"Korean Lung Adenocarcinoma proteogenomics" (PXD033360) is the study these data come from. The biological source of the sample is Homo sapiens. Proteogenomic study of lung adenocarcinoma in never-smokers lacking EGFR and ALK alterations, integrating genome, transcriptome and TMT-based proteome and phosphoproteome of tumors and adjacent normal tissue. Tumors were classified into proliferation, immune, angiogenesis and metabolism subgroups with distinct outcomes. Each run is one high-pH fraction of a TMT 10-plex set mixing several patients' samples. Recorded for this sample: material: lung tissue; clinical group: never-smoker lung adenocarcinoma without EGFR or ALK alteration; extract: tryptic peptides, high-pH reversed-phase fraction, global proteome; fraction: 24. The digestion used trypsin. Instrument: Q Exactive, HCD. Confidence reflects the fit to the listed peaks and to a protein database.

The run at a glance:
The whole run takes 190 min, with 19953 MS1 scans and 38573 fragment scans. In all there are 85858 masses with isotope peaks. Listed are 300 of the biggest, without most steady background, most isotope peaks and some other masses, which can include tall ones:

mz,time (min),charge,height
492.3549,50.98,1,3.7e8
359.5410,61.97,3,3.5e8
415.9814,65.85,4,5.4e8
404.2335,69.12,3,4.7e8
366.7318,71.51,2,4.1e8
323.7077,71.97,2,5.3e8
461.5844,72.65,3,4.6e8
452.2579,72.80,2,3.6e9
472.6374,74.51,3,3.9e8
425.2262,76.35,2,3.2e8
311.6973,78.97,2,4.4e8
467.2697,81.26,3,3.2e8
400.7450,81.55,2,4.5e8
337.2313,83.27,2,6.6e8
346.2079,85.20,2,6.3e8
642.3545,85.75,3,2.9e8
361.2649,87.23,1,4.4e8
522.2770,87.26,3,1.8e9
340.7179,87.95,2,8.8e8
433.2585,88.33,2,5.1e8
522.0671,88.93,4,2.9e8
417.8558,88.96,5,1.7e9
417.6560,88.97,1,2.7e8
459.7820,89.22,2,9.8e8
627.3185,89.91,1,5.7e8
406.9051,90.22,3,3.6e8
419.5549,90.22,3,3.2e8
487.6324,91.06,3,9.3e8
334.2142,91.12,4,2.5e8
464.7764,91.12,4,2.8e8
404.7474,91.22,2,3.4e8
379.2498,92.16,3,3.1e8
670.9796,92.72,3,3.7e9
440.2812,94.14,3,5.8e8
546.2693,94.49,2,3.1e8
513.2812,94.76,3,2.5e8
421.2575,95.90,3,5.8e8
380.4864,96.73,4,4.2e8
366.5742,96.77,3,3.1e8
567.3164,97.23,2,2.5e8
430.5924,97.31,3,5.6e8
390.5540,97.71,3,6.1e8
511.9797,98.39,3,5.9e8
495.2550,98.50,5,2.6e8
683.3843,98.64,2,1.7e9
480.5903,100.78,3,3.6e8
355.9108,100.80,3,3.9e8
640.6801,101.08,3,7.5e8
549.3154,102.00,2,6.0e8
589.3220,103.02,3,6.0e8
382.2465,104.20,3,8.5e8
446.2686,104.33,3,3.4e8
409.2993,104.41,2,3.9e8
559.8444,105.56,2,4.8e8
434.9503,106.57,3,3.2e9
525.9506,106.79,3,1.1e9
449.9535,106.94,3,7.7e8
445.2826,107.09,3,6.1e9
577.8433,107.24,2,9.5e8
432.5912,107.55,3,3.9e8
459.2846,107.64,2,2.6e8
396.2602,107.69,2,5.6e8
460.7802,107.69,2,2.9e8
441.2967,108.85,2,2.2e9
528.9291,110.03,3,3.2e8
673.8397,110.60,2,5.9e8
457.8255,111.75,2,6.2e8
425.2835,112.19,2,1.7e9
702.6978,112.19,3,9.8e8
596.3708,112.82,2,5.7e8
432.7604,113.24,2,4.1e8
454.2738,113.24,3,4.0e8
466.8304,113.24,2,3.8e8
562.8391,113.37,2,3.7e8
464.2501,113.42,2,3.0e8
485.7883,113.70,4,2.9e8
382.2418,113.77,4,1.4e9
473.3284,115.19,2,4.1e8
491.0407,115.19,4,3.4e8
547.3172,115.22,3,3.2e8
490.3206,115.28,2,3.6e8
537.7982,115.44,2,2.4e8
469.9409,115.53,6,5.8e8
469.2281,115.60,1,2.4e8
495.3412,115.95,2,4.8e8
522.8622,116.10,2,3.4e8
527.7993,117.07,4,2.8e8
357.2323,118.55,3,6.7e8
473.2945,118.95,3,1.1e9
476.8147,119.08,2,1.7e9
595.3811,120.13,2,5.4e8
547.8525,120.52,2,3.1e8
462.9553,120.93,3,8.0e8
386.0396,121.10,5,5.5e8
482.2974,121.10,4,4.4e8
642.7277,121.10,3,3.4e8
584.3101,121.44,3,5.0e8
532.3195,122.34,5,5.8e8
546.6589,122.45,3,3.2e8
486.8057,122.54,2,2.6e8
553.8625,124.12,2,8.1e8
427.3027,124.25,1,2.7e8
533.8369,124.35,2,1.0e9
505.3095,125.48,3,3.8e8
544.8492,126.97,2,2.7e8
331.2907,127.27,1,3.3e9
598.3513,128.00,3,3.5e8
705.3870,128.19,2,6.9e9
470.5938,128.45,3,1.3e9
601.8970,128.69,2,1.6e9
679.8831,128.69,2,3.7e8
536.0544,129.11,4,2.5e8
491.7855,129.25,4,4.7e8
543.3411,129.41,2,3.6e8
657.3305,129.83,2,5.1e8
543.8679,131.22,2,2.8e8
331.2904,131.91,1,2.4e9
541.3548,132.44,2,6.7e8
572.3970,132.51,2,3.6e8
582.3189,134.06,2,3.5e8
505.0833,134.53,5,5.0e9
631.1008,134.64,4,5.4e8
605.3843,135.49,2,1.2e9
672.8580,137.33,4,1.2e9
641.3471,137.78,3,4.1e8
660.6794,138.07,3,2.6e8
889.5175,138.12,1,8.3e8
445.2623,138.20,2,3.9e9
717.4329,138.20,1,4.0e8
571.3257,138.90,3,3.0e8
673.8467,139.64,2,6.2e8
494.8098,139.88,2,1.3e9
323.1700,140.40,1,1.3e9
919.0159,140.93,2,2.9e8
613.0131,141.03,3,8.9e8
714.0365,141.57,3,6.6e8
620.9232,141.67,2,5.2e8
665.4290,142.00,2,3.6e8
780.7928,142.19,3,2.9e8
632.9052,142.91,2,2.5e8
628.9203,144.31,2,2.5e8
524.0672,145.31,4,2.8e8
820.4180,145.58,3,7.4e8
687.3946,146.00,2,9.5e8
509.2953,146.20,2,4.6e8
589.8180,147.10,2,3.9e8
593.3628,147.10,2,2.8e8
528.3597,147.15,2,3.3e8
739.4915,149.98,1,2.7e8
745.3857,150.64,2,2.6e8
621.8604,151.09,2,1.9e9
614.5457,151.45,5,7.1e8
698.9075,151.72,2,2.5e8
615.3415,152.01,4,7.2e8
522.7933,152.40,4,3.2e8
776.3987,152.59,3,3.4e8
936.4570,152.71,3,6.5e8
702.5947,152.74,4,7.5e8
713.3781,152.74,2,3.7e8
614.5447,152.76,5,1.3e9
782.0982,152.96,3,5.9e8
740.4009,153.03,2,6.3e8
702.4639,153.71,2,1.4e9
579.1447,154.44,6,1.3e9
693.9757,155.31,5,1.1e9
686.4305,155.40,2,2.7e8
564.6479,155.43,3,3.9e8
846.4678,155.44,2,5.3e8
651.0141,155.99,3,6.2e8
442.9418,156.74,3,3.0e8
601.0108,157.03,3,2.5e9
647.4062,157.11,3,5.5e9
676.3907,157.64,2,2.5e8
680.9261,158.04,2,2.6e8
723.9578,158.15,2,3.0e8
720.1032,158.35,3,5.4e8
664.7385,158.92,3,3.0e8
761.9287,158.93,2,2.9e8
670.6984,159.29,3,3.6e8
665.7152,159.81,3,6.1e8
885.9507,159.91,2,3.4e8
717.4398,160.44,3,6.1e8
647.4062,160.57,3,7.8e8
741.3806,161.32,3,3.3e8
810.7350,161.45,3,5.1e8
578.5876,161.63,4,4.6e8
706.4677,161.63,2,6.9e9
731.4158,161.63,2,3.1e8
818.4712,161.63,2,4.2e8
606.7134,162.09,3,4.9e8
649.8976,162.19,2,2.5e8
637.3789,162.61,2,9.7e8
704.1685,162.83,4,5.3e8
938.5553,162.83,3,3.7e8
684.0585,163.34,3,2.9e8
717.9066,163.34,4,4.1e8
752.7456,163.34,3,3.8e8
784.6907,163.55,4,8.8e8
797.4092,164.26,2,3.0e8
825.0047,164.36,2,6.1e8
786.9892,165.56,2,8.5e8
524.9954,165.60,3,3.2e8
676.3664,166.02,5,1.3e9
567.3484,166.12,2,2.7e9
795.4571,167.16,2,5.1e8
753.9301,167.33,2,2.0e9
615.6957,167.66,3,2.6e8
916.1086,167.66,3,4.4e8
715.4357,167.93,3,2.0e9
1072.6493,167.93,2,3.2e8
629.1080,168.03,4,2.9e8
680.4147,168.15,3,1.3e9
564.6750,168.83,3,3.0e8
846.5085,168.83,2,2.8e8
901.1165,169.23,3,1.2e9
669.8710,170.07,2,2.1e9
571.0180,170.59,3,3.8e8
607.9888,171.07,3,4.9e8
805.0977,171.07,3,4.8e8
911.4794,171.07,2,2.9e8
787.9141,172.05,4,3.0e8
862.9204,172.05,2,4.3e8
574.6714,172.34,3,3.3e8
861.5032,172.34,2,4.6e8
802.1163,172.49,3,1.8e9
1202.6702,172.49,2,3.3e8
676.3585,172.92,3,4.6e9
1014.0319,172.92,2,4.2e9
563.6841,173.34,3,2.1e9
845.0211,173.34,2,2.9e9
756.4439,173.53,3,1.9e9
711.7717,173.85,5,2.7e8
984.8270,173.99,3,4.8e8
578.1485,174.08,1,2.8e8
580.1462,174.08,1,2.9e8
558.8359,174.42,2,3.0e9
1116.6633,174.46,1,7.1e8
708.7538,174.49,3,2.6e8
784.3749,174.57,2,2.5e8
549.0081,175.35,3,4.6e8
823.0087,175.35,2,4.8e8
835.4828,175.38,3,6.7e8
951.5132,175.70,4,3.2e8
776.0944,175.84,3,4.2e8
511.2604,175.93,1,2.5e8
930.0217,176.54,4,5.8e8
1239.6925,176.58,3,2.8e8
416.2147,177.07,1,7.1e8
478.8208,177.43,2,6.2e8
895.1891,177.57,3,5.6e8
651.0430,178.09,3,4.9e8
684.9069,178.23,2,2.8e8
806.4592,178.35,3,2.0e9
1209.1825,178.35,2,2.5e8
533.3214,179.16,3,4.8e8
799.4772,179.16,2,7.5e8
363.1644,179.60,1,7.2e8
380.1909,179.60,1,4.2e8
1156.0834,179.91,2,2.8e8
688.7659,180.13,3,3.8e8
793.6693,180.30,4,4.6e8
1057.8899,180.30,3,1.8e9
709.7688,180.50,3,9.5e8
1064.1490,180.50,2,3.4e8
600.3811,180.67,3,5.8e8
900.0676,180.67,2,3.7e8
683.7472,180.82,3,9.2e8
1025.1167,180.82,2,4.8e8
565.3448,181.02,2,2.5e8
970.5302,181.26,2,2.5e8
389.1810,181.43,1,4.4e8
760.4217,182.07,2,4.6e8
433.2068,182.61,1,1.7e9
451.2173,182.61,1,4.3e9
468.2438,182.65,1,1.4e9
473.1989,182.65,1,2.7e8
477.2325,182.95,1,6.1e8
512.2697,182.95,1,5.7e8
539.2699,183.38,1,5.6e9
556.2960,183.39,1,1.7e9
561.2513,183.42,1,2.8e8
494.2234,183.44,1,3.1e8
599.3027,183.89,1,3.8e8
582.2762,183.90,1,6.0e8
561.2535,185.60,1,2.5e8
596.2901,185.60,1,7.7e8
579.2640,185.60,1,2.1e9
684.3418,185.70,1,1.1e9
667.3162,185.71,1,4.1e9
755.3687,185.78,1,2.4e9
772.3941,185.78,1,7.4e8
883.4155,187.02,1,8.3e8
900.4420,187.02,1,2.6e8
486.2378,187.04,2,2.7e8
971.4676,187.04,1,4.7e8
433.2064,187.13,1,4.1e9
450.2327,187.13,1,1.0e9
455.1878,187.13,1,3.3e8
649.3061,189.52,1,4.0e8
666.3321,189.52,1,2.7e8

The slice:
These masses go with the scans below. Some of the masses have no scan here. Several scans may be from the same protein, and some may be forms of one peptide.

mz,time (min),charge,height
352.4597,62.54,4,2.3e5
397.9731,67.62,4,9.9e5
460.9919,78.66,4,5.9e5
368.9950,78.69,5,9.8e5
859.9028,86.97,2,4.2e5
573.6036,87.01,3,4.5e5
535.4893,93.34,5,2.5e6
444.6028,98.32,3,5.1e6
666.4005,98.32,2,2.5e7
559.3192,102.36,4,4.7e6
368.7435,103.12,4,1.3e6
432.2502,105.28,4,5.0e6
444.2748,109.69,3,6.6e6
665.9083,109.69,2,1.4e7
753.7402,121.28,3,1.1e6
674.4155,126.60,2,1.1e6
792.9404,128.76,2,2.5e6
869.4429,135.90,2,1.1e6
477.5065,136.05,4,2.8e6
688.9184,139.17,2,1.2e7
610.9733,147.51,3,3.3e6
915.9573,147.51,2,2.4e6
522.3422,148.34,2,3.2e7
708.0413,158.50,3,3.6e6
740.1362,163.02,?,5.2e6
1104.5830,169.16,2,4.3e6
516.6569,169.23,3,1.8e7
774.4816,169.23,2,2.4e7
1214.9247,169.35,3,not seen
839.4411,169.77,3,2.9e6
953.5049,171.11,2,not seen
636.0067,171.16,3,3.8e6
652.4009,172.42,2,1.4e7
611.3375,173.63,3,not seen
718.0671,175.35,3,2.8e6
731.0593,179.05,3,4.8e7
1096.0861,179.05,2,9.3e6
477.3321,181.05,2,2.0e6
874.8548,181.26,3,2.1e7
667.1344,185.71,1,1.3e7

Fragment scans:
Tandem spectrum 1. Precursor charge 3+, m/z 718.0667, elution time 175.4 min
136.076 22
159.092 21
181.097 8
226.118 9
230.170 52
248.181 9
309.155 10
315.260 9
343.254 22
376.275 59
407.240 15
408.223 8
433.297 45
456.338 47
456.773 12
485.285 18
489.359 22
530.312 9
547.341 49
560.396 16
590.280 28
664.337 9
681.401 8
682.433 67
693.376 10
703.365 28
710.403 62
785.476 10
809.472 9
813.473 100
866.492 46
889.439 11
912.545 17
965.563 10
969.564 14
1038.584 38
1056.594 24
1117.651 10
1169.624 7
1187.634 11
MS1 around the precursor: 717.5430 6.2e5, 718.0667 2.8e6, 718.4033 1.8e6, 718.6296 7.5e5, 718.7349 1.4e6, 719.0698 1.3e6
Call: [+229.1629]-ILPEMVGSMVGVYNGK[+229.1629]
Reliability: very strong
Protein: Small ribosomal subunit protein uS19 (RPS15, P62841)
Matched peaks:
mz,ion
136.076,immonium Y
230.170,tag ion
315.260,a1
343.254,b1
376.275,y1
433.297,y2
456.338,b2
530.312,y3-NH3
547.341,y3
682.433,b4
693.376,y4-NH3
710.403,y4
785.476,a5
809.472,y5
813.473,b5
866.492,y6
912.545,b6
965.563,y7
969.564,b7
1038.584,b8-H2O
1056.594,b8
1169.624,b9-H2O
1187.634,b9

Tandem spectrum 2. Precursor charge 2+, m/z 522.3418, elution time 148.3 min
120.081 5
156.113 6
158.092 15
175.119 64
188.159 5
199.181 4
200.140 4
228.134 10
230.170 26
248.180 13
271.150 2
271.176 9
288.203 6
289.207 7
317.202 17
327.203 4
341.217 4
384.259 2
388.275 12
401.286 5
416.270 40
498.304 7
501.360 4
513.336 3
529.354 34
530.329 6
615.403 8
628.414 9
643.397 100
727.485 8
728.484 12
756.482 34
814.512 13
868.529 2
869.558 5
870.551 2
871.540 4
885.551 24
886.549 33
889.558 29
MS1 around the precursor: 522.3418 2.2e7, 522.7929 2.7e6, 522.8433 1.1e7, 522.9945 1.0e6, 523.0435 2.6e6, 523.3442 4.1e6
Call: [+229.1629]-SVINLLR
Reliability: very strong
Protein: Ribulose-phosphate 3-epimerase (RPE, Q96AT9) (or a close relative)
Matched peaks:
mz,ion
158.092,y1-NH3
175.119,y1
200.140,int. IN-CO
228.134,int. IN
230.170,tag ion
271.176,y2-NH3
288.203,y2
289.207,a1
317.202,b1
327.203,int. VIN
341.217,int. INL
384.259,y3-NH3
388.275,a2
401.286,y3
416.270,b2
498.304,y4-NH3
501.360,a3
513.336,p-H2O 2+
529.354,b3
615.403,a4
628.414,y5
643.397,b4
727.485,y6
728.484,a5
756.482,b5
869.558,b6

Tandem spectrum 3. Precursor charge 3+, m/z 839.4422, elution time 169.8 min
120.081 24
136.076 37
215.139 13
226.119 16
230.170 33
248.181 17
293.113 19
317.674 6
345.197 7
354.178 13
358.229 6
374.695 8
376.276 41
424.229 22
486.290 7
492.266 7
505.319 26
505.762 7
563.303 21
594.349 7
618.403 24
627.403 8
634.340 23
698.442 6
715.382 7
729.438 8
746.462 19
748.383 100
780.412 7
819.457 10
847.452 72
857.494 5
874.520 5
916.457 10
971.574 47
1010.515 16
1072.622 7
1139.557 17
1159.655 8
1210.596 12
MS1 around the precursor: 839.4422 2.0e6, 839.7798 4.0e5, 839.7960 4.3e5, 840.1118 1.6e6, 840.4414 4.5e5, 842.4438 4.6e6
Call: [+229.1629]-DFAANVYEAFSTPQQLEK[+229.1629]
Reliability: very strong
Protein: Peroxisomal biogenesis factor 3 (PEX3, P56589)
Matched peaks:
mz,ion
120.081,immonium F
136.076,immonium Y
226.119,int. PQ
230.170,tag ion
293.113,int. YE
345.197,b1
354.178,int. PQQ
376.276,y1
486.290,y6 2+
492.266,b2
505.319,y2
563.303,b3
618.403,y3
634.340,b4
729.438,y4-NH3
746.462,y4
748.383,b5
819.457,a6
847.452,b6
857.494,y5-NH3
874.520,y5
971.574,y6
1010.515,b7
1072.622,y7
1139.557,b8
1159.655,y8
1210.596,b9

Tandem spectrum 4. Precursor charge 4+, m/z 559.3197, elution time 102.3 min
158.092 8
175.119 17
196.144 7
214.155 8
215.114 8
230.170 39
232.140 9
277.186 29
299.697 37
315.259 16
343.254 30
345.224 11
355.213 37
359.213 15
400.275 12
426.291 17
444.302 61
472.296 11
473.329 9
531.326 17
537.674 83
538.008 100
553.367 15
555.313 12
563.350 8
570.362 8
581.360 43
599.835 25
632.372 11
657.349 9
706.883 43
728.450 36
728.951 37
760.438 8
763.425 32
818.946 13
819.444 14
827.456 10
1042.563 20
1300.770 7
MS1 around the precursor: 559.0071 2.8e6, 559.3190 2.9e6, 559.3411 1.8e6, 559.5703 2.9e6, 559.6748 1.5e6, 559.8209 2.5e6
Call: [+229.1629]-ITHQIVDRPGQQTSVIGR
Reliability: very strong
Protein: Pescadillo homolog (PES1, O00541)
Matched peaks:
mz,ion
158.092,y1-NH3
175.119,y1
215.114,y2-NH3
230.170,tag ion
232.140,y2
315.259,a1
343.254,b1
345.224,y3
355.213,b4 2+
426.291,b2-H2O
444.302,b2
531.326,y5
553.367,a3
563.350,b3-H2O
581.360,b3
599.835,y11 2+
632.372,y6
657.349,y12 2+
706.883,y13 2+
763.425,y14 2+
818.946,y15-NH3 2+
819.444,y15-NH3 2+ M+1
827.456,y15 2+
1042.563,y10

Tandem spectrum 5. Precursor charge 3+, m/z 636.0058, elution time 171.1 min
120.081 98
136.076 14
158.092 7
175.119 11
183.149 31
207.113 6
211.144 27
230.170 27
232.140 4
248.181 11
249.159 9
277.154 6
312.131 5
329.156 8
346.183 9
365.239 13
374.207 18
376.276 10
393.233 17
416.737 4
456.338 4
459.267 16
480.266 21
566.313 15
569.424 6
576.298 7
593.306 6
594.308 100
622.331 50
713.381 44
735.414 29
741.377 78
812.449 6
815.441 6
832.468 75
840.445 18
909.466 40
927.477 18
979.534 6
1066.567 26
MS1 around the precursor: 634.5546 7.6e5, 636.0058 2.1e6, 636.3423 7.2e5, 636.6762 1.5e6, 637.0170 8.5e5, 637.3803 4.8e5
Call: [+229.1629]-YSNFVSFPLYLNGR
Reliability: very strong
Protein: Heat shock protein 75 kDa, mitochondrial (TRAP1, Q12931)
Matched peaks:
mz,ion
120.081,immonium F
136.076,immonium Y
158.092,y1-NH3
175.119,y1
183.149,int. PL-CO
211.144,int. PL
230.170,tag ion
232.140,y2
249.159,int. LY-CO
277.154,int. LY
329.156,y3-NH3
346.183,y3
365.239,a1
374.207,int. PLY
393.233,b1
416.737,y7 2+
459.267,y4
480.266,b2
566.313,a3
576.298,b3-H2O
594.308,b3
622.331,y5
713.381,a4
735.414,y6
741.377,b4
812.449,a5
815.441,y7-NH3
832.468,y7
840.445,b5
909.466,b6-H2O
927.477,b6
979.534,y8
1066.567,y9

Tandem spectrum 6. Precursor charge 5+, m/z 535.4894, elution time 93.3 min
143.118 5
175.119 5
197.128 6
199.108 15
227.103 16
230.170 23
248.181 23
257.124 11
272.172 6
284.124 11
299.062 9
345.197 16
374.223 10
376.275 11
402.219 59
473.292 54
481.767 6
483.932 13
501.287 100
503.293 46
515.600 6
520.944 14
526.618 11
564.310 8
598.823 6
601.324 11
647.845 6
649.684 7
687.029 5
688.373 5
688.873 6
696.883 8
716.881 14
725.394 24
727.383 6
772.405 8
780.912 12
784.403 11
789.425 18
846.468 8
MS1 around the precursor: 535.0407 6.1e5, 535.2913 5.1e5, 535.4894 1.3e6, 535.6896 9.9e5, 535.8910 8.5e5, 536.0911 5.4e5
Call: [+229.1629]-DGVPEGAQLQGPVHRNPTYRPR
Reliability: very strong
Protein: Isoform 2 of Y-box-binding protein 3 (YBX3, P16989-2) (or a close relative)
Matched peaks:
mz,ion
175.119,y1
197.128,int. VP
199.108,int. PT
227.103,int. PE
230.170,tag ion
257.124,int. GAQ
272.172,y2
284.124,int. PEG
345.197,b1
374.223,a2
402.219,b2
473.292,a3
483.932,y12 3+
501.287,b3
526.618,y13 3+
564.310,y14 3+
598.823,y9 2+
649.684,y17 3+
688.373,y11-NH3 2+
688.873,y11-NH3 2+ M+1
696.883,y11 2+
716.881,y12-NH3 2+
725.394,y12 2+
727.383,b5
772.405,y6-NH3
780.912,y13-NH3 2+
784.403,b6

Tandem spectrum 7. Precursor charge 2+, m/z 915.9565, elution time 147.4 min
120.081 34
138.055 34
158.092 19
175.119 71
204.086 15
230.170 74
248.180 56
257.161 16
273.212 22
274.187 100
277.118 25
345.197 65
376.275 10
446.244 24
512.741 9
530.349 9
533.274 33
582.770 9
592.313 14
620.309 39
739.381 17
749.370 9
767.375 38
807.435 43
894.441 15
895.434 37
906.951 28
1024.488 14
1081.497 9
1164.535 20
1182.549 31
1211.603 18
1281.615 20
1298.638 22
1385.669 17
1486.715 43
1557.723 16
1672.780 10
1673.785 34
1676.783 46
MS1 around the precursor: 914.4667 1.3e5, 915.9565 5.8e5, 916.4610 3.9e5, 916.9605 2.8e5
Call: [+229.1629]-DTSSFQEGTVFEVR
Reliability: very strong
Protein: SH3 and PX domain-containing protein 2B (SH3PXD2B, A1X283)
Matched peaks:
mz,ion
120.081,immonium F
158.092,y1-NH3
175.119,y1
230.170,tag ion
257.161,y2-NH3
274.187,y2
277.118,int. FE
345.197,b1
446.244,b2
533.274,b3
592.313,a4
620.309,b4
739.381,a5
749.370,b5-H2O
767.375,b5
807.435,y7
895.434,b6
906.951,p-H2O 2+
1081.497,b8
1164.535,b9-H2O
1182.549,b9
1211.603,y10
1281.615,b10
1298.638,y11
1385.669,y12
1486.715,y13
1557.723,b12

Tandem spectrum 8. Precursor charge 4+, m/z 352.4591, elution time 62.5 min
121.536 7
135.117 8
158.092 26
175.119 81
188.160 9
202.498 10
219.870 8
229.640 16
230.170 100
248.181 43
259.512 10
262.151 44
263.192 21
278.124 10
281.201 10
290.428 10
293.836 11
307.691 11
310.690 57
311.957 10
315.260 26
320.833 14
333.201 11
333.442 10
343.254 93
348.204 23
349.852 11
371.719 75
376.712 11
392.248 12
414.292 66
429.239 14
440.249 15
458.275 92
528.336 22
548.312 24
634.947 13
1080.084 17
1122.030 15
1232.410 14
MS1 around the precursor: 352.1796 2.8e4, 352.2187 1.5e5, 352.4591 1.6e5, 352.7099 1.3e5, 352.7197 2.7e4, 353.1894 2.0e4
Call: [+229.1629]-LANHQRPVSR
Reliability: very strong
Protein: E3 ubiquitin ligase TRAF3IP2 (TRAF3IP2, O43734)
Matched peaks:
mz,ion
158.092,y1-NH3
175.119,y1
229.640,y4 2+
230.170,tag ion
262.151,y2
293.836,y7 3+
307.691,y5 2+
315.260,a1
333.201,b4 2+
343.254,b1
348.204,p-NH3 4+
371.719,y6 2+
414.292,b2
440.249,y7 2+
458.275,y4
528.336,b3

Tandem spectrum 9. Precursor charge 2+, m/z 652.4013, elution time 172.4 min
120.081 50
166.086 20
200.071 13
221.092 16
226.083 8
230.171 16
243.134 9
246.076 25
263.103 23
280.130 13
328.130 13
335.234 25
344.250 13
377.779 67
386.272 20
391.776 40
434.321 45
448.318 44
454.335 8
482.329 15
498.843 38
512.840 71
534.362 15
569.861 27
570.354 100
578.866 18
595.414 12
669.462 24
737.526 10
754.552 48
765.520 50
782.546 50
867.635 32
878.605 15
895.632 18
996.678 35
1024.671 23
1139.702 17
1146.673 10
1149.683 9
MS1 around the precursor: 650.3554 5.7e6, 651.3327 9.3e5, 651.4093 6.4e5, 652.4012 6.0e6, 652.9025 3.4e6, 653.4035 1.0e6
Call: [+229.1629]-RILGLLENF
Reliability: very strong
Protein: Beta-catenin-like protein 1 (CTNNBL1, Q8WYA6)
Matched peaks:
mz,ion
120.081,immonium F
166.086,y1
230.171,tag ion
243.134,int. LE
263.103,y2-NH3
280.130,y2
335.234,b4 2+
386.272,b1
391.776,b5 2+
448.318,b6 2+
482.329,b2-NH3
512.840,b7 2+
569.861,b8 2+
595.414,b3-NH3
669.462,b4
754.552,a5
765.520,b5-NH3
782.546,b5
867.635,a6
878.605,b6-NH3
895.632,b6
996.678,a7
1024.671,b7

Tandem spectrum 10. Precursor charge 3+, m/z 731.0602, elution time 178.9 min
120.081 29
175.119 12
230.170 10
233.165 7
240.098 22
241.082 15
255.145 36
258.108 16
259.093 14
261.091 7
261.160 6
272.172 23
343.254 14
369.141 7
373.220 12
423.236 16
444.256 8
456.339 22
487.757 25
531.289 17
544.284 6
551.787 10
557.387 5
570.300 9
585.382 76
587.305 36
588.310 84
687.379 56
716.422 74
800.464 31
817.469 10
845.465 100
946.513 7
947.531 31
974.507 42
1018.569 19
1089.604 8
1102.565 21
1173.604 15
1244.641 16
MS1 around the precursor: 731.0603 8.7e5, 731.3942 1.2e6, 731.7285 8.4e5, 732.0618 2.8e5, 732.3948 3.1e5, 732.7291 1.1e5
Call: [+229.1629]-LLEMEEQAAFLVGSATPR
Reliability: very strong
Protein: Amine oxidase [copper-containing] 3 (AOC3, Q16853)
Matched peaks:
mz,ion
120.081,immonium F
175.119,y1
230.170,tag ion
233.165,int. FL-CO
240.098,int. EQ-H2O
241.082,int. EE-H2O
255.145,y2-NH3
258.108,int. EQ
259.093,int. EE
261.091,int. EM
261.160,int. FL
272.172,y2
343.254,b1
373.220,y3
444.256,y4
456.339,b2
531.289,y5
557.387,a3
570.300,y6-H2O
585.382,b3
588.310,y6
687.379,y7
716.422,b4
800.464,y8
817.469,a5
845.465,b5
946.513,a6
947.531,y9
974.507,b6
1018.569,y10
1089.604,y11
1102.565,b7
1173.604,b8
1244.641,b9

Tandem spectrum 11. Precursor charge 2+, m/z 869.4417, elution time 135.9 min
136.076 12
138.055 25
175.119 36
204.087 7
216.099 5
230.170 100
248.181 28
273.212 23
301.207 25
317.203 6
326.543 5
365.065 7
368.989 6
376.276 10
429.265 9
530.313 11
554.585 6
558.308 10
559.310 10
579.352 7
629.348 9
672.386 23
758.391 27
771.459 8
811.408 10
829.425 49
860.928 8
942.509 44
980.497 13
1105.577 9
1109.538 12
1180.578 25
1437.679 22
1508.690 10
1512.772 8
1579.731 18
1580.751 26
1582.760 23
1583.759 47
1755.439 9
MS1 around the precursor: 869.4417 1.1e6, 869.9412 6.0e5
Call: [+229.1629]-AQEAEALYQAC[+57.0215]VR
Reliability: very strong
Protein: GEM-interacting protein (GMIP, Q9P107)
Matched peaks:
mz,ion
136.076,immonium Y
175.119,y1
230.170,tag ion
273.212,a1
301.207,b1
429.265,b2
530.313,a3
558.308,b3
629.348,b4
758.391,b5
811.408,b6-H2O
829.425,b6
860.928,p-NH3 2+
942.509,b7
980.497,y8
1105.577,b8
1109.538,y9
1180.578,y10
1437.679,y12

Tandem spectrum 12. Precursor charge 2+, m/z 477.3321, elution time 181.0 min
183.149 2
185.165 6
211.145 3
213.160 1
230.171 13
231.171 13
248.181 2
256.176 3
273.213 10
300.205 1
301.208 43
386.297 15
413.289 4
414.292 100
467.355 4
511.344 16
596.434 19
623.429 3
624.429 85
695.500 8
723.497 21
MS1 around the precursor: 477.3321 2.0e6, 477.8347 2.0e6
Call: [+229.1629]-AIPLVLV
Reliability: very strong
Protein: Serine/threonine-protein phosphatase CPPED1 (CPPED1, Q9BRF8)
Matched peaks:
mz,ion
183.149,int. IP-CO
211.145,int. IP
213.160,y2-H2O
230.171,tag ion
231.171,y2
273.213,a1
301.208,b1
386.297,a2
414.292,b2
511.344,b3
596.434,a4
624.429,b4
695.500,a5
723.497,b5

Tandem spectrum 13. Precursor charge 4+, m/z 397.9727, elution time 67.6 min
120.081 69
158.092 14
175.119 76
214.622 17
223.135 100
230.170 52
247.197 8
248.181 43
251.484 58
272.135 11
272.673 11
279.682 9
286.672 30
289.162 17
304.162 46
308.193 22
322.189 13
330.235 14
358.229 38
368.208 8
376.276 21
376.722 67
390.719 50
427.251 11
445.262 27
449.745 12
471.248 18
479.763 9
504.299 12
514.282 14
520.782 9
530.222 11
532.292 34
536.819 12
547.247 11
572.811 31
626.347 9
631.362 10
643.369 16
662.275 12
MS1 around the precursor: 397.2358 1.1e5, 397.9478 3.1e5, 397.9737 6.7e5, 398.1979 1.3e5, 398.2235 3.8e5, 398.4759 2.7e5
Call: [+229.1629]-QSSVLERDNRR
Reliability: very strong
Protein: Nucleoprotein TPR (TPR, P12270)
Matched peaks:
mz,ion
158.092,y1-NH3
175.119,y1
214.622,y3-NH3 2+
223.135,y3 2+
230.170,tag ion
272.135,y4-NH3 2+
330.235,a1
358.229,b1
427.251,b2-H2O
445.262,b2
471.248,y7-NH3 2+
479.763,y7 2+
504.299,a3
514.282,b3-H2O
520.782,y8-NH3 2+
532.292,b3
572.811,b8 2+
631.362,b4

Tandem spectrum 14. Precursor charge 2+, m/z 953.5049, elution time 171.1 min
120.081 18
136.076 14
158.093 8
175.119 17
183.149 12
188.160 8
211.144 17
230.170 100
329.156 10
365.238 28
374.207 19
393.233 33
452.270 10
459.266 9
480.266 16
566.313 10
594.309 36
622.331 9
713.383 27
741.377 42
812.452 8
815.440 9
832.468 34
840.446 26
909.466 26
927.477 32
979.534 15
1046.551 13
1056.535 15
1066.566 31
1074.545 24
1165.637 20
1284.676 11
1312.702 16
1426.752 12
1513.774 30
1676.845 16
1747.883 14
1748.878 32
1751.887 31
Same neutral mass as scan 5, at another charge and at about the same time. Recurring here: scan 5's b5, b6, y1, y4, y5, y7, y8 and y9.
Call: [+229.1629]-YSNFVSFPLYLNGR
Reliability: very strong
Protein: Heat shock protein 75 kDa, mitochondrial (TRAP1, Q12931)
Matched peaks:
mz,ion
120.081,immonium F
136.076,immonium Y
158.093,y1-NH3
175.119,y1
183.149,int. PL-CO
211.144,int. PL
230.170,tag ion
329.156,y3-NH3
365.238,a1
374.207,int. PLY
393.233,b1
452.270,a2
459.266,y4
480.266,b2
566.313,a3
594.309,b3
622.331,y5
713.383,a4
741.377,b4
812.452,a5
815.440,y7-NH3
832.468,y7
840.446,b5
909.466,b6-H2O
927.477,b6
979.534,y8
1046.551,a7
1056.535,b7-H2O
1066.566,y9
1074.545,b7
1165.637,y10
1284.676,b9
1312.702,y11
1426.752,y12
1513.774,y13

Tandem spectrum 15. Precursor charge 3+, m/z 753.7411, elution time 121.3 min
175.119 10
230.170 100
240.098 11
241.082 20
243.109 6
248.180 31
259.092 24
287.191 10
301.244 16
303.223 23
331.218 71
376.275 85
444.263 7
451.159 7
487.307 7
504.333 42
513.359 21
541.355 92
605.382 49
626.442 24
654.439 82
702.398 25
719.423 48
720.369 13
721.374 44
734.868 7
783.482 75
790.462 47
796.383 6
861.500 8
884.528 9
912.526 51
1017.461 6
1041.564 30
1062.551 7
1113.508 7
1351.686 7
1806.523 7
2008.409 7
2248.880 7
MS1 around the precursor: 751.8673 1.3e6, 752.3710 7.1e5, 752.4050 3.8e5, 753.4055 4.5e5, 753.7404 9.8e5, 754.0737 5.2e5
Call: [+229.1629]-TPIIEEEQNNAANTQK[+229.1629] isolated at M+1
Reliability: very strong
Protein: Oxidation resistance protein 1 (OXR1, Q8N573)
Matched peaks:
mz,ion
230.170,tag ion
241.082,int. EE-H2O
243.109,int. QN
259.092,int. EE
303.223,a1
331.218,b1
376.275,y1
487.307,y2-NH3
504.333,y2
513.359,a3
541.355,b3
605.382,y3
626.442,a4
654.439,b4
702.398,y4-NH3
719.423,y4
783.482,b5
790.462,y5
861.500,y6
884.528,a6
912.526,b6
1041.564,b7

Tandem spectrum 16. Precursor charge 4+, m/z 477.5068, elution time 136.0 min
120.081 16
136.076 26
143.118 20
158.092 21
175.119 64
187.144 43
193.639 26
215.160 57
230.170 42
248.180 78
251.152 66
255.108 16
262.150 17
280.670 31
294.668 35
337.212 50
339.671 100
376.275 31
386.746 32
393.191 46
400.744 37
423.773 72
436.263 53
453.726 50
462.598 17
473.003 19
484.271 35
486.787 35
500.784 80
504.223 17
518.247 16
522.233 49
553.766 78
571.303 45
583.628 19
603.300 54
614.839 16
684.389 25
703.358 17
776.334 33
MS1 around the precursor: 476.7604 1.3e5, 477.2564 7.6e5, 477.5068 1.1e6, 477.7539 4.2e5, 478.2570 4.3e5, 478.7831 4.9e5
Call: [+229.1629]-RDSIVAELDREMSR isolated at M+1
Reliability: very strong
Protein: Coatomer subunit epsilon (COPE, O14579)
Matched peaks:
mz,ion
158.092,y1-NH3
175.119,y1
193.639,b1 2+
230.170,tag ion
251.152,b2 2+
262.150,y2
294.668,b3 2+
339.671,y5 2+
393.191,y3
400.744,b5 2+
436.263,b6 2+
453.726,y7 2+
473.003,p-NH3 4+
484.271,b2-NH3
500.784,b7 2+
504.223,y4-H2O
518.247,y8 2+
522.233,y4
553.766,y9 2+
571.303,b3-NH3
603.300,y10 2+
614.839,b9 2+
684.389,b4-NH3
703.358,y12 2+
776.334,y6-NH3

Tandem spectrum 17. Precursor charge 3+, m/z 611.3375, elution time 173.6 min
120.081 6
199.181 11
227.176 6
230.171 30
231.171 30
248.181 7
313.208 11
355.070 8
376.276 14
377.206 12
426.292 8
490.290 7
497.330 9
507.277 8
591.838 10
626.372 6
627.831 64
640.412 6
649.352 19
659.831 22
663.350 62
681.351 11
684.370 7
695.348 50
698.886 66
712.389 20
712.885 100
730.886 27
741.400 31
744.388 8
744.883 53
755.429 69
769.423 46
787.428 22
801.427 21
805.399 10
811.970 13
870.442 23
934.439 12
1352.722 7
Call: [+229.1629]-M[+15.9949]LAEDELRDAVLLV
Reliability: very strong
Protein: ADP-ribosylation factor 1 (ARF1, P84077) (or a close relative)
Matched peaks:
mz,ion
230.171,tag ion
231.171,y2
377.206,b1
426.292,b2-CH4SO
490.290,b2
497.330,b3-CH4SO
626.372,b4-CH4SO
627.831,y11-NH3 2+
659.831,b9 2+
663.350,y12-NH3 2+
695.348,b10 2+
741.400,b5-CH4SO
744.883,b11 2+
801.427,b12 2+
805.399,b5
870.442,b6-CH4SO
934.439,b6

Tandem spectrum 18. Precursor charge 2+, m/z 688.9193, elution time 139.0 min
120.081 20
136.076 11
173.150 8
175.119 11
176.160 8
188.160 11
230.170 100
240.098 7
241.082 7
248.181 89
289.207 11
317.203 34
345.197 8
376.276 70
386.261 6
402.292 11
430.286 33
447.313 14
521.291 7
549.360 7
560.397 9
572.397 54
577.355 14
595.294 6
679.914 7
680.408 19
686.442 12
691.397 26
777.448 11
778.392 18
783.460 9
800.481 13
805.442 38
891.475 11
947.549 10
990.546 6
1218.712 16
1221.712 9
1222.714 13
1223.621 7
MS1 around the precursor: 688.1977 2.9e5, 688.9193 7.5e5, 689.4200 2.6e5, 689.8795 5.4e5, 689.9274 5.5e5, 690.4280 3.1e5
Call: [+229.1629]-SLFNNPVK[+229.1629]
Reliability: very strong
Protein: Asporin (ASPN, Q9BXN1)
Matched peaks:
mz,ion
120.081,immonium F
230.170,tag ion
289.207,a1
317.203,b1
376.276,y1
402.292,a2
430.286,b2
549.360,a3
572.397,y3
577.355,b3
679.914,p-H2O 2+
680.408,p-NH3 2+
686.442,y4
691.397,b4
777.448,a5
783.460,y5-NH3
800.481,y5
805.442,b5
947.549,y6

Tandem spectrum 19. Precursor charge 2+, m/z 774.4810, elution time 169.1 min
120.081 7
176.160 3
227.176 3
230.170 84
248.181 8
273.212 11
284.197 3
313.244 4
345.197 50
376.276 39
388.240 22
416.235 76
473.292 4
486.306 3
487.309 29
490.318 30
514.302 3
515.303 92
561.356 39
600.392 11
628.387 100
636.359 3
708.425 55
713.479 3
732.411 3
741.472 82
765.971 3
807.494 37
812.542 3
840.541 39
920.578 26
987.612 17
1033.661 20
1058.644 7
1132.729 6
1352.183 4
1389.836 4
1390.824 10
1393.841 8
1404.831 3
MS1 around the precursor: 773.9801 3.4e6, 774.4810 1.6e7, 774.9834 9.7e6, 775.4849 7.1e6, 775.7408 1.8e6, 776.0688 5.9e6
Call: [+229.1629]-DAVLLVFANK[+229.1629]
Reliability: very strong
Protein: ADP-ribosylation factor 1 (ARF1, P84077) (or a close relative)
Matched peaks:
mz,ion
120.081,immonium F
227.176,int. LL
230.170,tag ion
284.197,int. AVL
345.197,b1
376.276,y1
388.240,a2
416.235,b2
473.292,y2-NH3
487.309,a3
490.318,y2
515.303,b3
561.356,y3
600.392,a4
628.387,b4
708.425,y4
713.479,a5
741.472,b5
765.971,p-NH3 2+
807.494,y5
812.542,a6
840.541,b6
920.578,y6
987.612,b7
1033.661,y7
1058.644,b8
1132.729,y8

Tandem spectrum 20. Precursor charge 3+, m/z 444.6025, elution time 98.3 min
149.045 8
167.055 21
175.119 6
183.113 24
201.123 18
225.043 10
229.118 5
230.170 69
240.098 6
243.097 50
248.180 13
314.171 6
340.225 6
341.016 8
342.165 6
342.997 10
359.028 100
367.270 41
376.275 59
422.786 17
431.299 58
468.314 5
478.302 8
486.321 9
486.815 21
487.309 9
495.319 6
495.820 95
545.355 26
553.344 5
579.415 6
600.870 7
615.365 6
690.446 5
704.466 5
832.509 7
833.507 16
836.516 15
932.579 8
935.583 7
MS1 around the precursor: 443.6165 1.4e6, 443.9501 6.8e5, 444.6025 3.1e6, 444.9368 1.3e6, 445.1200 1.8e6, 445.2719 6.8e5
Call: [+42.0106]-AEVEQK[+229.1629]K[+229.1629]
Reliability: very strong
Protein: Small ribosomal subunit protein uS19 (RPS15, P62841)
Matched peaks:
mz,ion
201.123,int. EV-CO
229.118,int. EV
230.170,tag ion
243.097,b2
314.171,a3
342.165,b3
367.270,y2 2+
376.275,y1
422.786,y3-NH3 2+
431.299,y3 2+
486.321,int. QK[+229.1629]
486.815,y4-H2O 2+
487.309,y4-NH3 2+
495.820,y4 2+
545.355,y5 2+
600.870,y6-H2O 2+
615.365,int. EQK[+229.1629]

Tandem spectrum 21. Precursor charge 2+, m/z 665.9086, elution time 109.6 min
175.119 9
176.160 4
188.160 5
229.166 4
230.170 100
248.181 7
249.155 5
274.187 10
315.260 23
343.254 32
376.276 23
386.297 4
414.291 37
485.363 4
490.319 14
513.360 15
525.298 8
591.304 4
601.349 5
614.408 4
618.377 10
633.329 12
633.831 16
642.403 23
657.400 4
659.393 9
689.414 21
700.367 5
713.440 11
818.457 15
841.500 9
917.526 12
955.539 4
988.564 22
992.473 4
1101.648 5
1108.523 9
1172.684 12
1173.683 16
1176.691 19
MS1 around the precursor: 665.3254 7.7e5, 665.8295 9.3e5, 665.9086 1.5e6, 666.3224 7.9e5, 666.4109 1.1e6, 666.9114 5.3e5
Call: [+229.1629]-IAVEAQNK[+229.1629]
Reliability: very strong
Protein: Nucleoprotein TPR (TPR, P12270)
Matched peaks:
mz,ion
230.170,tag ion
315.260,a1
343.254,b1
376.276,y1
386.297,a2
414.291,b2
485.363,a3
490.319,y2
513.360,b3
601.349,y3-NH3
614.408,a4
618.377,y3
642.403,b4
657.400,p-NH3 2+
689.414,y4
713.440,b5
818.457,y5
841.500,b6
917.526,y6
955.539,b7
988.564,y7

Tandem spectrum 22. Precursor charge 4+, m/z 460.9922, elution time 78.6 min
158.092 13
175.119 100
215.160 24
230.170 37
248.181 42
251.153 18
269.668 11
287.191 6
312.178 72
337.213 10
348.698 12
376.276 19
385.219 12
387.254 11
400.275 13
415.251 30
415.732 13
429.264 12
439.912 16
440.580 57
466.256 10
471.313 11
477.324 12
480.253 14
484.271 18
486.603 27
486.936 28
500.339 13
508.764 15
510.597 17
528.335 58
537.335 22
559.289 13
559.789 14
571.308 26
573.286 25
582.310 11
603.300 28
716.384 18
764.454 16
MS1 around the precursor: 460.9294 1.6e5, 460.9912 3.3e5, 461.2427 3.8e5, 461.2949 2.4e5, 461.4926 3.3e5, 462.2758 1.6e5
Call: [+229.1629]-RDSLEEGELRDHR
Reliability: very strong
Protein: Cyclin-dependent kinase 11B (CDK11B, P21127)
Matched peaks:
mz,ion
158.092,y1-NH3
175.119,y1
230.170,tag ion
251.153,b2 2+
312.178,y2
348.698,y5 2+
385.219,int. LRD
415.732,b5 2+
480.253,b6 2+
484.271,b2-NH3
508.764,b7 2+
510.597,b11 3+
571.308,b3-NH3
573.286,b8 2+

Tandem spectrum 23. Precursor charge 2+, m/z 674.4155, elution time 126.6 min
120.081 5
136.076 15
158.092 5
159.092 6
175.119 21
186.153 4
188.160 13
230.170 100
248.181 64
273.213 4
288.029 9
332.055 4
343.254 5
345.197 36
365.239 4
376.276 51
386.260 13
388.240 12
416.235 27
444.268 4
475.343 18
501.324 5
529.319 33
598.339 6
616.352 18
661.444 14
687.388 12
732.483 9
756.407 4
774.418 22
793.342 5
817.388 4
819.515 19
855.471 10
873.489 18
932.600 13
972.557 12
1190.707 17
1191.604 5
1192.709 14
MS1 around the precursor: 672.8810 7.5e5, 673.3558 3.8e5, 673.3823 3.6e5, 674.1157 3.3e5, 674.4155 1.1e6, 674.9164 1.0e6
Call: [+229.1629]-DALSASVVK[+229.1629]
Reliability: very strong
Protein: Secreted phosphoprotein 24 (SPP2, Q13103)
Matched peaks:
mz,ion
230.170,tag ion
345.197,b1
376.276,y1
388.240,a2
416.235,b2
475.343,y2
501.324,a3
529.319,b3
598.339,b4-H2O
616.352,b4
661.444,y4
687.388,b5
732.483,y5
756.407,b6-H2O
774.418,b6
819.515,y6
855.471,b7-H2O
873.489,b7
932.600,y7
972.557,b8

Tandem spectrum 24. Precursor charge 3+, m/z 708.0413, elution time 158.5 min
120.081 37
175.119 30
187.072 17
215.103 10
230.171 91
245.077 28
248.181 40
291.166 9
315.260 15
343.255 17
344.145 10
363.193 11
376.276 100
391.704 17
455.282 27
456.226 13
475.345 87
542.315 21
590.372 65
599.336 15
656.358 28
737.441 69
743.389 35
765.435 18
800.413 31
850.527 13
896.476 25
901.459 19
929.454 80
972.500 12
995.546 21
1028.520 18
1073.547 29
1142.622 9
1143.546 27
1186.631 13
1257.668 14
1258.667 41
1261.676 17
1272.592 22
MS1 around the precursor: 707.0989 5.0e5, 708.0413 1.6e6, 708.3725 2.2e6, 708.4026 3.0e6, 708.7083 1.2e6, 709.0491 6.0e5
Call: [+229.1629]-GPASGGSGEVDELFDVK[+229.1629]
Reliability: very strong
Protein: Coatomer subunit epsilon (COPE, O14579)
Matched peaks:
mz,ion
120.081,immonium F
187.072,int. GE
215.103,int. VD
230.171,tag ion
245.077,int. DE
344.145,int. EVD
376.276,y1
455.282,b3
475.345,y2
542.315,b4
590.372,y3
599.336,b5
656.358,b6
737.441,y4
743.389,b7
800.413,b8
850.527,y5
901.459,a9
929.454,b9
1028.520,b10
1143.546,b11
1272.592,b12

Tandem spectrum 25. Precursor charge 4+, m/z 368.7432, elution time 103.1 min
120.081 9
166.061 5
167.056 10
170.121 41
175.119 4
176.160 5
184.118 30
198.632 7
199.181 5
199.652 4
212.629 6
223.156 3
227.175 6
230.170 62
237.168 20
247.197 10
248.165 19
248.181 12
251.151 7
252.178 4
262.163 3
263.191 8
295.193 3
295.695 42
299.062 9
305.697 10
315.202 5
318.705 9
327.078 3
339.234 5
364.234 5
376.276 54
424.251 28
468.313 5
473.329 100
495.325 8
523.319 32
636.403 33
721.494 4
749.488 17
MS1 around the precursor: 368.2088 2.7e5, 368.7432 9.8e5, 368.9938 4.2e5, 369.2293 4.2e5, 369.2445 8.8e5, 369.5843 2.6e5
Call: [+229.1629]-HGVLLIHPK[+229.1629]
Reliability: very strong
Protein: Unconventional myosin-VIIb (MYO7B, Q6PIF6)
Matched peaks:
mz,ion
184.118,b1 2+
199.181,int. LL-CO
212.629,b2 2+
223.156,int. IH-CO
227.175,int. LL
230.170,tag ion
237.168,y2 2+
251.151,int. IH
262.163,b3 2+
305.697,y3 2+
318.705,b4 2+
339.234,a1
364.234,int. LIH
376.276,y1
424.251,b2
473.329,y2
495.325,a3
523.319,b3
636.403,b4
721.494,a5
749.488,b5

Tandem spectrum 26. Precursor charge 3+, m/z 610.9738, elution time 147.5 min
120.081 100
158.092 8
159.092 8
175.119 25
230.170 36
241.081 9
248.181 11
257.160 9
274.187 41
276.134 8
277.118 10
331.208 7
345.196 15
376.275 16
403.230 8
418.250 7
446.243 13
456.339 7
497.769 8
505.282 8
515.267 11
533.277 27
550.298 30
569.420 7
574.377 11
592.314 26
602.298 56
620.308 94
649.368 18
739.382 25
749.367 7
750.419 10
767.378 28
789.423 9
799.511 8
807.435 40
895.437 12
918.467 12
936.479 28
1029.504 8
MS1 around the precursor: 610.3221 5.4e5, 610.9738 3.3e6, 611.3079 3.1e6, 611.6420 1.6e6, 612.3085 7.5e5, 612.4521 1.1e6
The same neutral mass as scan 7, in a different charge state and at about the same time. The peaks in common include scan 7's b2, b3, b4, b5, b6, y1, y2 and y7.
Call: [+229.1629]-DTSSFQEGTVFEVR
Reliability: very strong
Protein: SH3 and PX domain-containing protein 2B (SH3PXD2B, A1X283)
Matched peaks:
mz,ion
120.081,immonium F
158.092,y1-NH3
175.119,y1
230.170,tag ion
257.160,y2-NH3
274.187,y2
276.134,int. FQ
277.118,int. FE
345.196,b1
403.230,y3
418.250,a2
446.243,b2
505.282,a3
515.267,b3-H2O
533.277,b3
550.298,y4
592.314,a4
602.298,b4-H2O
620.308,b4
649.368,y5
739.382,a5
749.367,b5-H2O
750.419,y6
767.378,b5
789.423,y7-H2O
807.435,y7
895.437,b6
918.467,y8-H2O
936.479,y8

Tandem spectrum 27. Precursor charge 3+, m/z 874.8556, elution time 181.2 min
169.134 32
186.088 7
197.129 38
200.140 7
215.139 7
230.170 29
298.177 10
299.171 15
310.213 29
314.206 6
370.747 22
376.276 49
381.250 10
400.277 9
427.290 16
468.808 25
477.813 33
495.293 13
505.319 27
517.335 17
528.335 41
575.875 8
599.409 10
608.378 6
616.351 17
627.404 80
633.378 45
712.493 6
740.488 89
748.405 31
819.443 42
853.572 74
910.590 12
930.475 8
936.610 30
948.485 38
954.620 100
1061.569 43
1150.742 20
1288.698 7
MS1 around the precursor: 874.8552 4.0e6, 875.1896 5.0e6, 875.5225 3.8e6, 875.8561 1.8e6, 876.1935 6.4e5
Call: [+229.1629]-GLQVLLTPVLANILEADQEK[+229.1629]
Reliability: very strong
Protein: Serine/threonine-protein kinase TBK1 (TBK1, Q9UHD2)
Matched peaks:
mz,ion
169.134,int. PV-CO
186.088,int. AN
197.129,int. PV
215.139,int. LT
230.170,tag ion
298.177,int. TPV
299.171,int. LAN
310.213,int. PVL
376.276,y1
381.250,int. PVLA
400.277,b2
427.290,int. VLLT
495.293,int. PVLAN
505.319,y2
528.335,b3
599.409,a4
608.378,int. PVLANI
616.351,y3-NH3
627.404,b4
633.378,y3
712.493,a5
740.488,b5
748.405,y4
819.443,y5
853.572,b6
930.475,y6-H2O
936.610,b7-H2O
948.485,y6
954.620,b7
1061.569,y7
1150.742,b9
1288.698,y9

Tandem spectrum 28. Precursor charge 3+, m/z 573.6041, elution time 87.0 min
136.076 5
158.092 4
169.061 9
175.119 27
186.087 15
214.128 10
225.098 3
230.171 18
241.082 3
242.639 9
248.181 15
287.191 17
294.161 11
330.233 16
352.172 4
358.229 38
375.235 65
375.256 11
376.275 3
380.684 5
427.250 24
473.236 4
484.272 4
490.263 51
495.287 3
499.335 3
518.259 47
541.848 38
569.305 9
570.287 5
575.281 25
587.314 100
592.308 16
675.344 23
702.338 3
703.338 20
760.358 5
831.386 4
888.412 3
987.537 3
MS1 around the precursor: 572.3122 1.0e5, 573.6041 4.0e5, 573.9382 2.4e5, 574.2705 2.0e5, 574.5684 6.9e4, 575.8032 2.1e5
Call: [+229.1629]-GAC[+57.0215]GQGQEDPN[+0.9840]SLR
Reliability: very strong
Protein: Serine protease HTRA1 (HTRA1, Q92743)
Matched peaks:
mz,ion
158.092,y1-NH3
175.119,y1
186.087,int. GQ
230.171,tag ion
287.191,b1
294.161,y5 2+
330.233,a2
358.229,b2
375.235,y3
473.236,y4-NH3
490.263,y4
518.259,b3
569.305,y5-H2O
570.287,y5-NH3
575.281,b4
587.314,y5
675.344,a5
702.338,y6
703.338,b5
760.358,b6
831.386,y7
888.412,b7

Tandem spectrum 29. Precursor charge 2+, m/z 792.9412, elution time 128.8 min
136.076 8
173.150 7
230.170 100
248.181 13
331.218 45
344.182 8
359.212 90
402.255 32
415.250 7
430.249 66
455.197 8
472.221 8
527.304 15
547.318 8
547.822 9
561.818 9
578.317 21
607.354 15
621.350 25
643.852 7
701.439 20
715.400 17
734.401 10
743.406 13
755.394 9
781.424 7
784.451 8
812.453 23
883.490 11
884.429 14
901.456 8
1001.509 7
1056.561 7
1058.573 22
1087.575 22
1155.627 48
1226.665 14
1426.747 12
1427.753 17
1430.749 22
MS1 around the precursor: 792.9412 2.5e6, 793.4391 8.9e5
Call: [+229.1629]-EAPPMEK[+229.1629]PEV
Reliability: very strong
Protein: Small ribosomal subunit protein uS19 (RPS15, P62841)
Matched peaks:
mz,ion
230.170,tag ion
331.218,a1
344.182,y3
359.212,b1
402.255,a2
430.249,b2
455.197,int. PPME
527.304,b3
578.317,y8 2+
621.350,b7 2+
701.439,y4
715.400,int. PMEK[+229.1629]
734.401,b9 2+
755.394,b5
812.453,int. PPMEK[+229.1629]
884.429,b6
1058.573,y7
1155.627,y8
1226.665,y9

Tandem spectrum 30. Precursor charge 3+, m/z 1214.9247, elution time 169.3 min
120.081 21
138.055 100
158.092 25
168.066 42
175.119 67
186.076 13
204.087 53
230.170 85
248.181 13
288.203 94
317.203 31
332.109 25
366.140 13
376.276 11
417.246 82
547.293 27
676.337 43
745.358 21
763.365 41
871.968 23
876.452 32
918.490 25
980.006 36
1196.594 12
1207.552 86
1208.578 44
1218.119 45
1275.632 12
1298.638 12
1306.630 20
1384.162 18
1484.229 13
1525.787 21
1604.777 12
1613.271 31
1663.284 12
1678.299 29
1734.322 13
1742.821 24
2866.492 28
Call: [+229.1629]-STEESLSEDVFTESELSPIREELVSSDELR isolated at M+1
Reliability: strong
Protein: Oxidation resistance protein 1 (OXR1, Q8N573)
Matched peaks:
mz,ion
120.081,immonium F
158.092,y1-NH3
175.119,y1
230.170,tag ion
288.203,y2
317.203,b1
332.109,int. SED
417.246,y3
547.293,b3
676.337,b4
745.358,b5-H2O
763.365,b5
871.968,y15 2+
876.452,b6
918.490,y8
980.006,y17 2+
1207.552,b9
1218.119,y21 2+
1275.632,y22 2+
1306.630,b10
1525.787,y13-NH3
1613.271,b27 2+
1663.284,y29 2+
1734.322,b29 2+

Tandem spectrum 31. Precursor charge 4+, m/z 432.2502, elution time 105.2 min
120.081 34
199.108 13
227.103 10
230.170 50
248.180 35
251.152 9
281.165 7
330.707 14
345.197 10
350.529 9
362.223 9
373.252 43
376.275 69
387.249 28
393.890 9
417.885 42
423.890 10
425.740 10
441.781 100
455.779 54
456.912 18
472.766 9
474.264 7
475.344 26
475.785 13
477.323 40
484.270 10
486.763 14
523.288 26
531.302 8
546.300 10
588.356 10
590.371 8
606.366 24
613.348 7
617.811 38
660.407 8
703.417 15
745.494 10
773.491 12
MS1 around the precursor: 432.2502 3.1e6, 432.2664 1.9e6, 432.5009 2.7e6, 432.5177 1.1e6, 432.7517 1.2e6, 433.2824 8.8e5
Call: [+229.1629]-DRFQGRFDVK[+229.1629]
Reliability: very strong
Protein: Sodium/potassium-transporting ATPase subunit beta-1 (ATP1B1, P05026)
Matched peaks:
mz,ion
120.081,immonium F
230.170,tag ion
251.152,b2 2+
345.197,b1
376.275,y1
417.885,b8 3+
475.344,y2
475.785,y6 2+
484.270,b2-NH3
486.763,b6-NH3 2+
531.302,y7-NH3 2+
590.371,y3
613.348,y8 2+
617.811,b8-NH3 2+

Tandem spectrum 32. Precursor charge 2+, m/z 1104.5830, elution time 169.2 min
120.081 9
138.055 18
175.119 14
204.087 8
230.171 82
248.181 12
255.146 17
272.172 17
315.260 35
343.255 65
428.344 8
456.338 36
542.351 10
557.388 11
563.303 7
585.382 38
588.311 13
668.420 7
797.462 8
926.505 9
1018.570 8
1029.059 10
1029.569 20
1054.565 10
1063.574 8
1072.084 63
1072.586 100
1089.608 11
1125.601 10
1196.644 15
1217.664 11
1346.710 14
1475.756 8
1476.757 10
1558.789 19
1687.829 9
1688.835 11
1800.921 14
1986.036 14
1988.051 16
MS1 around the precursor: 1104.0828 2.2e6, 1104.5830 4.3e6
Call: [+229.1629]-LLEM[+15.9949]EEQAAFLVGSATPR isolated at M+1
Reliability: very strong
Protein: Amine oxidase [copper-containing] 3 (AOC3, Q16853)
Matched peaks:
mz,ion
120.081,immonium F
175.119,y1
230.171,tag ion
255.146,y2-NH3
272.172,y2
315.260,a1
343.255,b1
428.344,a2
456.338,b2
557.388,a3
585.382,b3
588.311,y6
668.420,b4-CH4SO
797.462,b5-CH4SO
926.505,b6-CH4SO
1018.570,y10
1054.565,b7-CH4SO
1072.084,p-CH4SO 2+
1072.586,y11-NH3
1089.608,y11
1125.601,b8-CH4SO
1196.644,b9-CH4SO
1217.664,y12
1346.710,y13
1475.756,y14
1476.757,y14 M+1
1558.789,y15-CH4SO
1687.829,y16-CH4SO
1688.835,y16-CH4SO M+1
1800.921,y17-CH4SO

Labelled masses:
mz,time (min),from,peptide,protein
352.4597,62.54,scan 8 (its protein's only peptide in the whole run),[+229.1629]-LANHQRPVSR,TRAF3IP2 (rests on one peptide)
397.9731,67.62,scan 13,[+229.1629]-QSSVLERDNRR,TPR
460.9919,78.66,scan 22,[+229.1629]-RDSLEEGELRDHR,CDK11B
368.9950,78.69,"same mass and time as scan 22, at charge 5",[+229.1629]-RDSLEEGELRDHR,CDK11B
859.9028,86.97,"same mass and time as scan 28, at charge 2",[+229.1629]-GAC[+57.0215]GQGQEDPN[+0.9840]SLR,HTRA1
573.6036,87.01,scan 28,[+229.1629]-GAC[+57.0215]GQGQEDPN[+0.9840]SLR,HTRA1
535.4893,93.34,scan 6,[+229.1629]-DGVPEGAQLQGPVHRNPTYRPR,YBX3 (or a close relative)
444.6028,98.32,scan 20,[+42.0106]-AEVEQK[+229.1629]K[+229.1629],RPS15
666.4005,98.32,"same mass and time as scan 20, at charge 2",[+42.0106]-AEVEQK[+229.1629]K[+229.1629],RPS15
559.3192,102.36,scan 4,[+229.1629]-ITHQIVDRPGQQTSVIGR,PES1
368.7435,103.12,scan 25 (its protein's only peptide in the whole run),[+229.1629]-HGVLLIHPK[+229.1629],MYO7B (rests on one peptide)
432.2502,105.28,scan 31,[+229.1629]-DRFQGRFDVK[+229.1629],ATP1B1
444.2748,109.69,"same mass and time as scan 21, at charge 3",[+229.1629]-IAVEAQNK[+229.1629],TPR
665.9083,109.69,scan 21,[+229.1629]-IAVEAQNK[+229.1629],TPR
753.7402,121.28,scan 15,[+229.1629]-TPIIEEEQNNAANTQK[+229.1629] isolated at M+1,OXR1
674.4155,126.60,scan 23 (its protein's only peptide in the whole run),[+229.1629]-DALSASVVK[+229.1629],SPP2 (rests on one peptide)
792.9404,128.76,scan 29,[+229.1629]-EAPPMEK[+229.1629]PEV,RPS15
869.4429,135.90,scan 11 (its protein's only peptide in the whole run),[+229.1629]-AQEAEALYQAC[+57.0215]VR,GMIP (rests on one peptide)
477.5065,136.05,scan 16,[+229.1629]-RDSIVAELDREMSR isolated at M+1,COPE
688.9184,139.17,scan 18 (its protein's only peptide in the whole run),[+229.1629]-SLFNNPVK[+229.1629],ASPN (rests on one peptide)
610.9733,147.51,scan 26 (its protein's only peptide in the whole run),[+229.1629]-DTSSFQEGTVFEVR,SH3PXD2B (rests on one peptide)
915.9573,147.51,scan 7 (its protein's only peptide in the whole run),[+229.1629]-DTSSFQEGTVFEVR,SH3PXD2B (rests on one peptide)
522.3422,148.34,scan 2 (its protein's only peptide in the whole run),[+229.1629]-SVINLLR,RPE (or a close relative) (rests on one peptide)
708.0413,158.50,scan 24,[+229.1629]-GPASGGSGEVDELFDVK[+229.1629],COPE
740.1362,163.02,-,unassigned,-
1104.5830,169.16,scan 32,[+229.1629]-LLEM[+15.9949]EEQAAFLVGSATPR isolated at M+1,AOC3
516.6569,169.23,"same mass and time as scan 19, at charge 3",[+229.1629]-DAVLLVFANK[+229.1629],ARF1 (or a close relative)
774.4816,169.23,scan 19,[+229.1629]-DAVLLVFANK[+229.1629],ARF1 (or a close relative)
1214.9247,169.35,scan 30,[+229.1629]-STEESLSEDVFTESELSPIREELVSSDELR isolated at M+1,OXR1
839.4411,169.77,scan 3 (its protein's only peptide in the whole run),[+229.1629]-DFAANVYEAFSTPQQLEK[+229.1629],PEX3 (rests on one peptide)
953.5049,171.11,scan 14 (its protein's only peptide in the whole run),[+229.1629]-YSNFVSFPLYLNGR,TRAP1 (rests on one peptide)
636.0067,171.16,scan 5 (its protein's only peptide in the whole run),[+229.1629]-YSNFVSFPLYLNGR,TRAP1 (rests on one peptide)
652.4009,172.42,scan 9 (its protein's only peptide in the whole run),[+229.1629]-RILGLLENF,CTNNBL1 (rests on one peptide)
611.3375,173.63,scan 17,[+229.1629]-M[+15.9949]LAEDELRDAVLLV,ARF1 (or a close relative)
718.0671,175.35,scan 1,[+229.1629]-ILPEMVGSMVGVYNGK[+229.1629],RPS15
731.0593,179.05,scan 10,[+229.1629]-LLEMEEQAAFLVGSATPR,AOC3
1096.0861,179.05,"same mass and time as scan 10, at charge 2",[+229.1629]-LLEMEEQAAFLVGSATPR,AOC3
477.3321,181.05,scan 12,[+229.1629]-AIPLVLV,CPPED1
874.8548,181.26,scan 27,[+229.1629]-GLQVLLTPVLANILEADQEK[+229.1629],TBK1
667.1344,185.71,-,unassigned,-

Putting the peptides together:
- Scans 1, 20 and 29: 3 peptides of Small ribosomal subunit protein uS19 (RPS15, P62841). These scans cover residues 2-8, 66-75 and 85-100 of its 145 residues.
- Scans 13 and 21: 2 peptides of Nucleoprotein TPR (TPR, P12270). These scans cover residues 478-488 and 1074-1081 of its 2363 residues.
- Scans 15 and 30: 2 peptides of Oxidation resistance protein 1 (OXR1, Q8N573). These scans cover residues 45-60 and 330-359 of its 874 residues.
- Scans 16 and 24: 2 peptides of Coatomer subunit epsilon (COPE, O14579). These scans cover residues 7-23 and 97-110 of its 308 residues.
- Scans 17 and 19: 2 peptides of ADP-ribosylation factor 1 (ARF1, P84077). These scans cover residues 110-127 of its 181 residues. Each could also come from a close relative.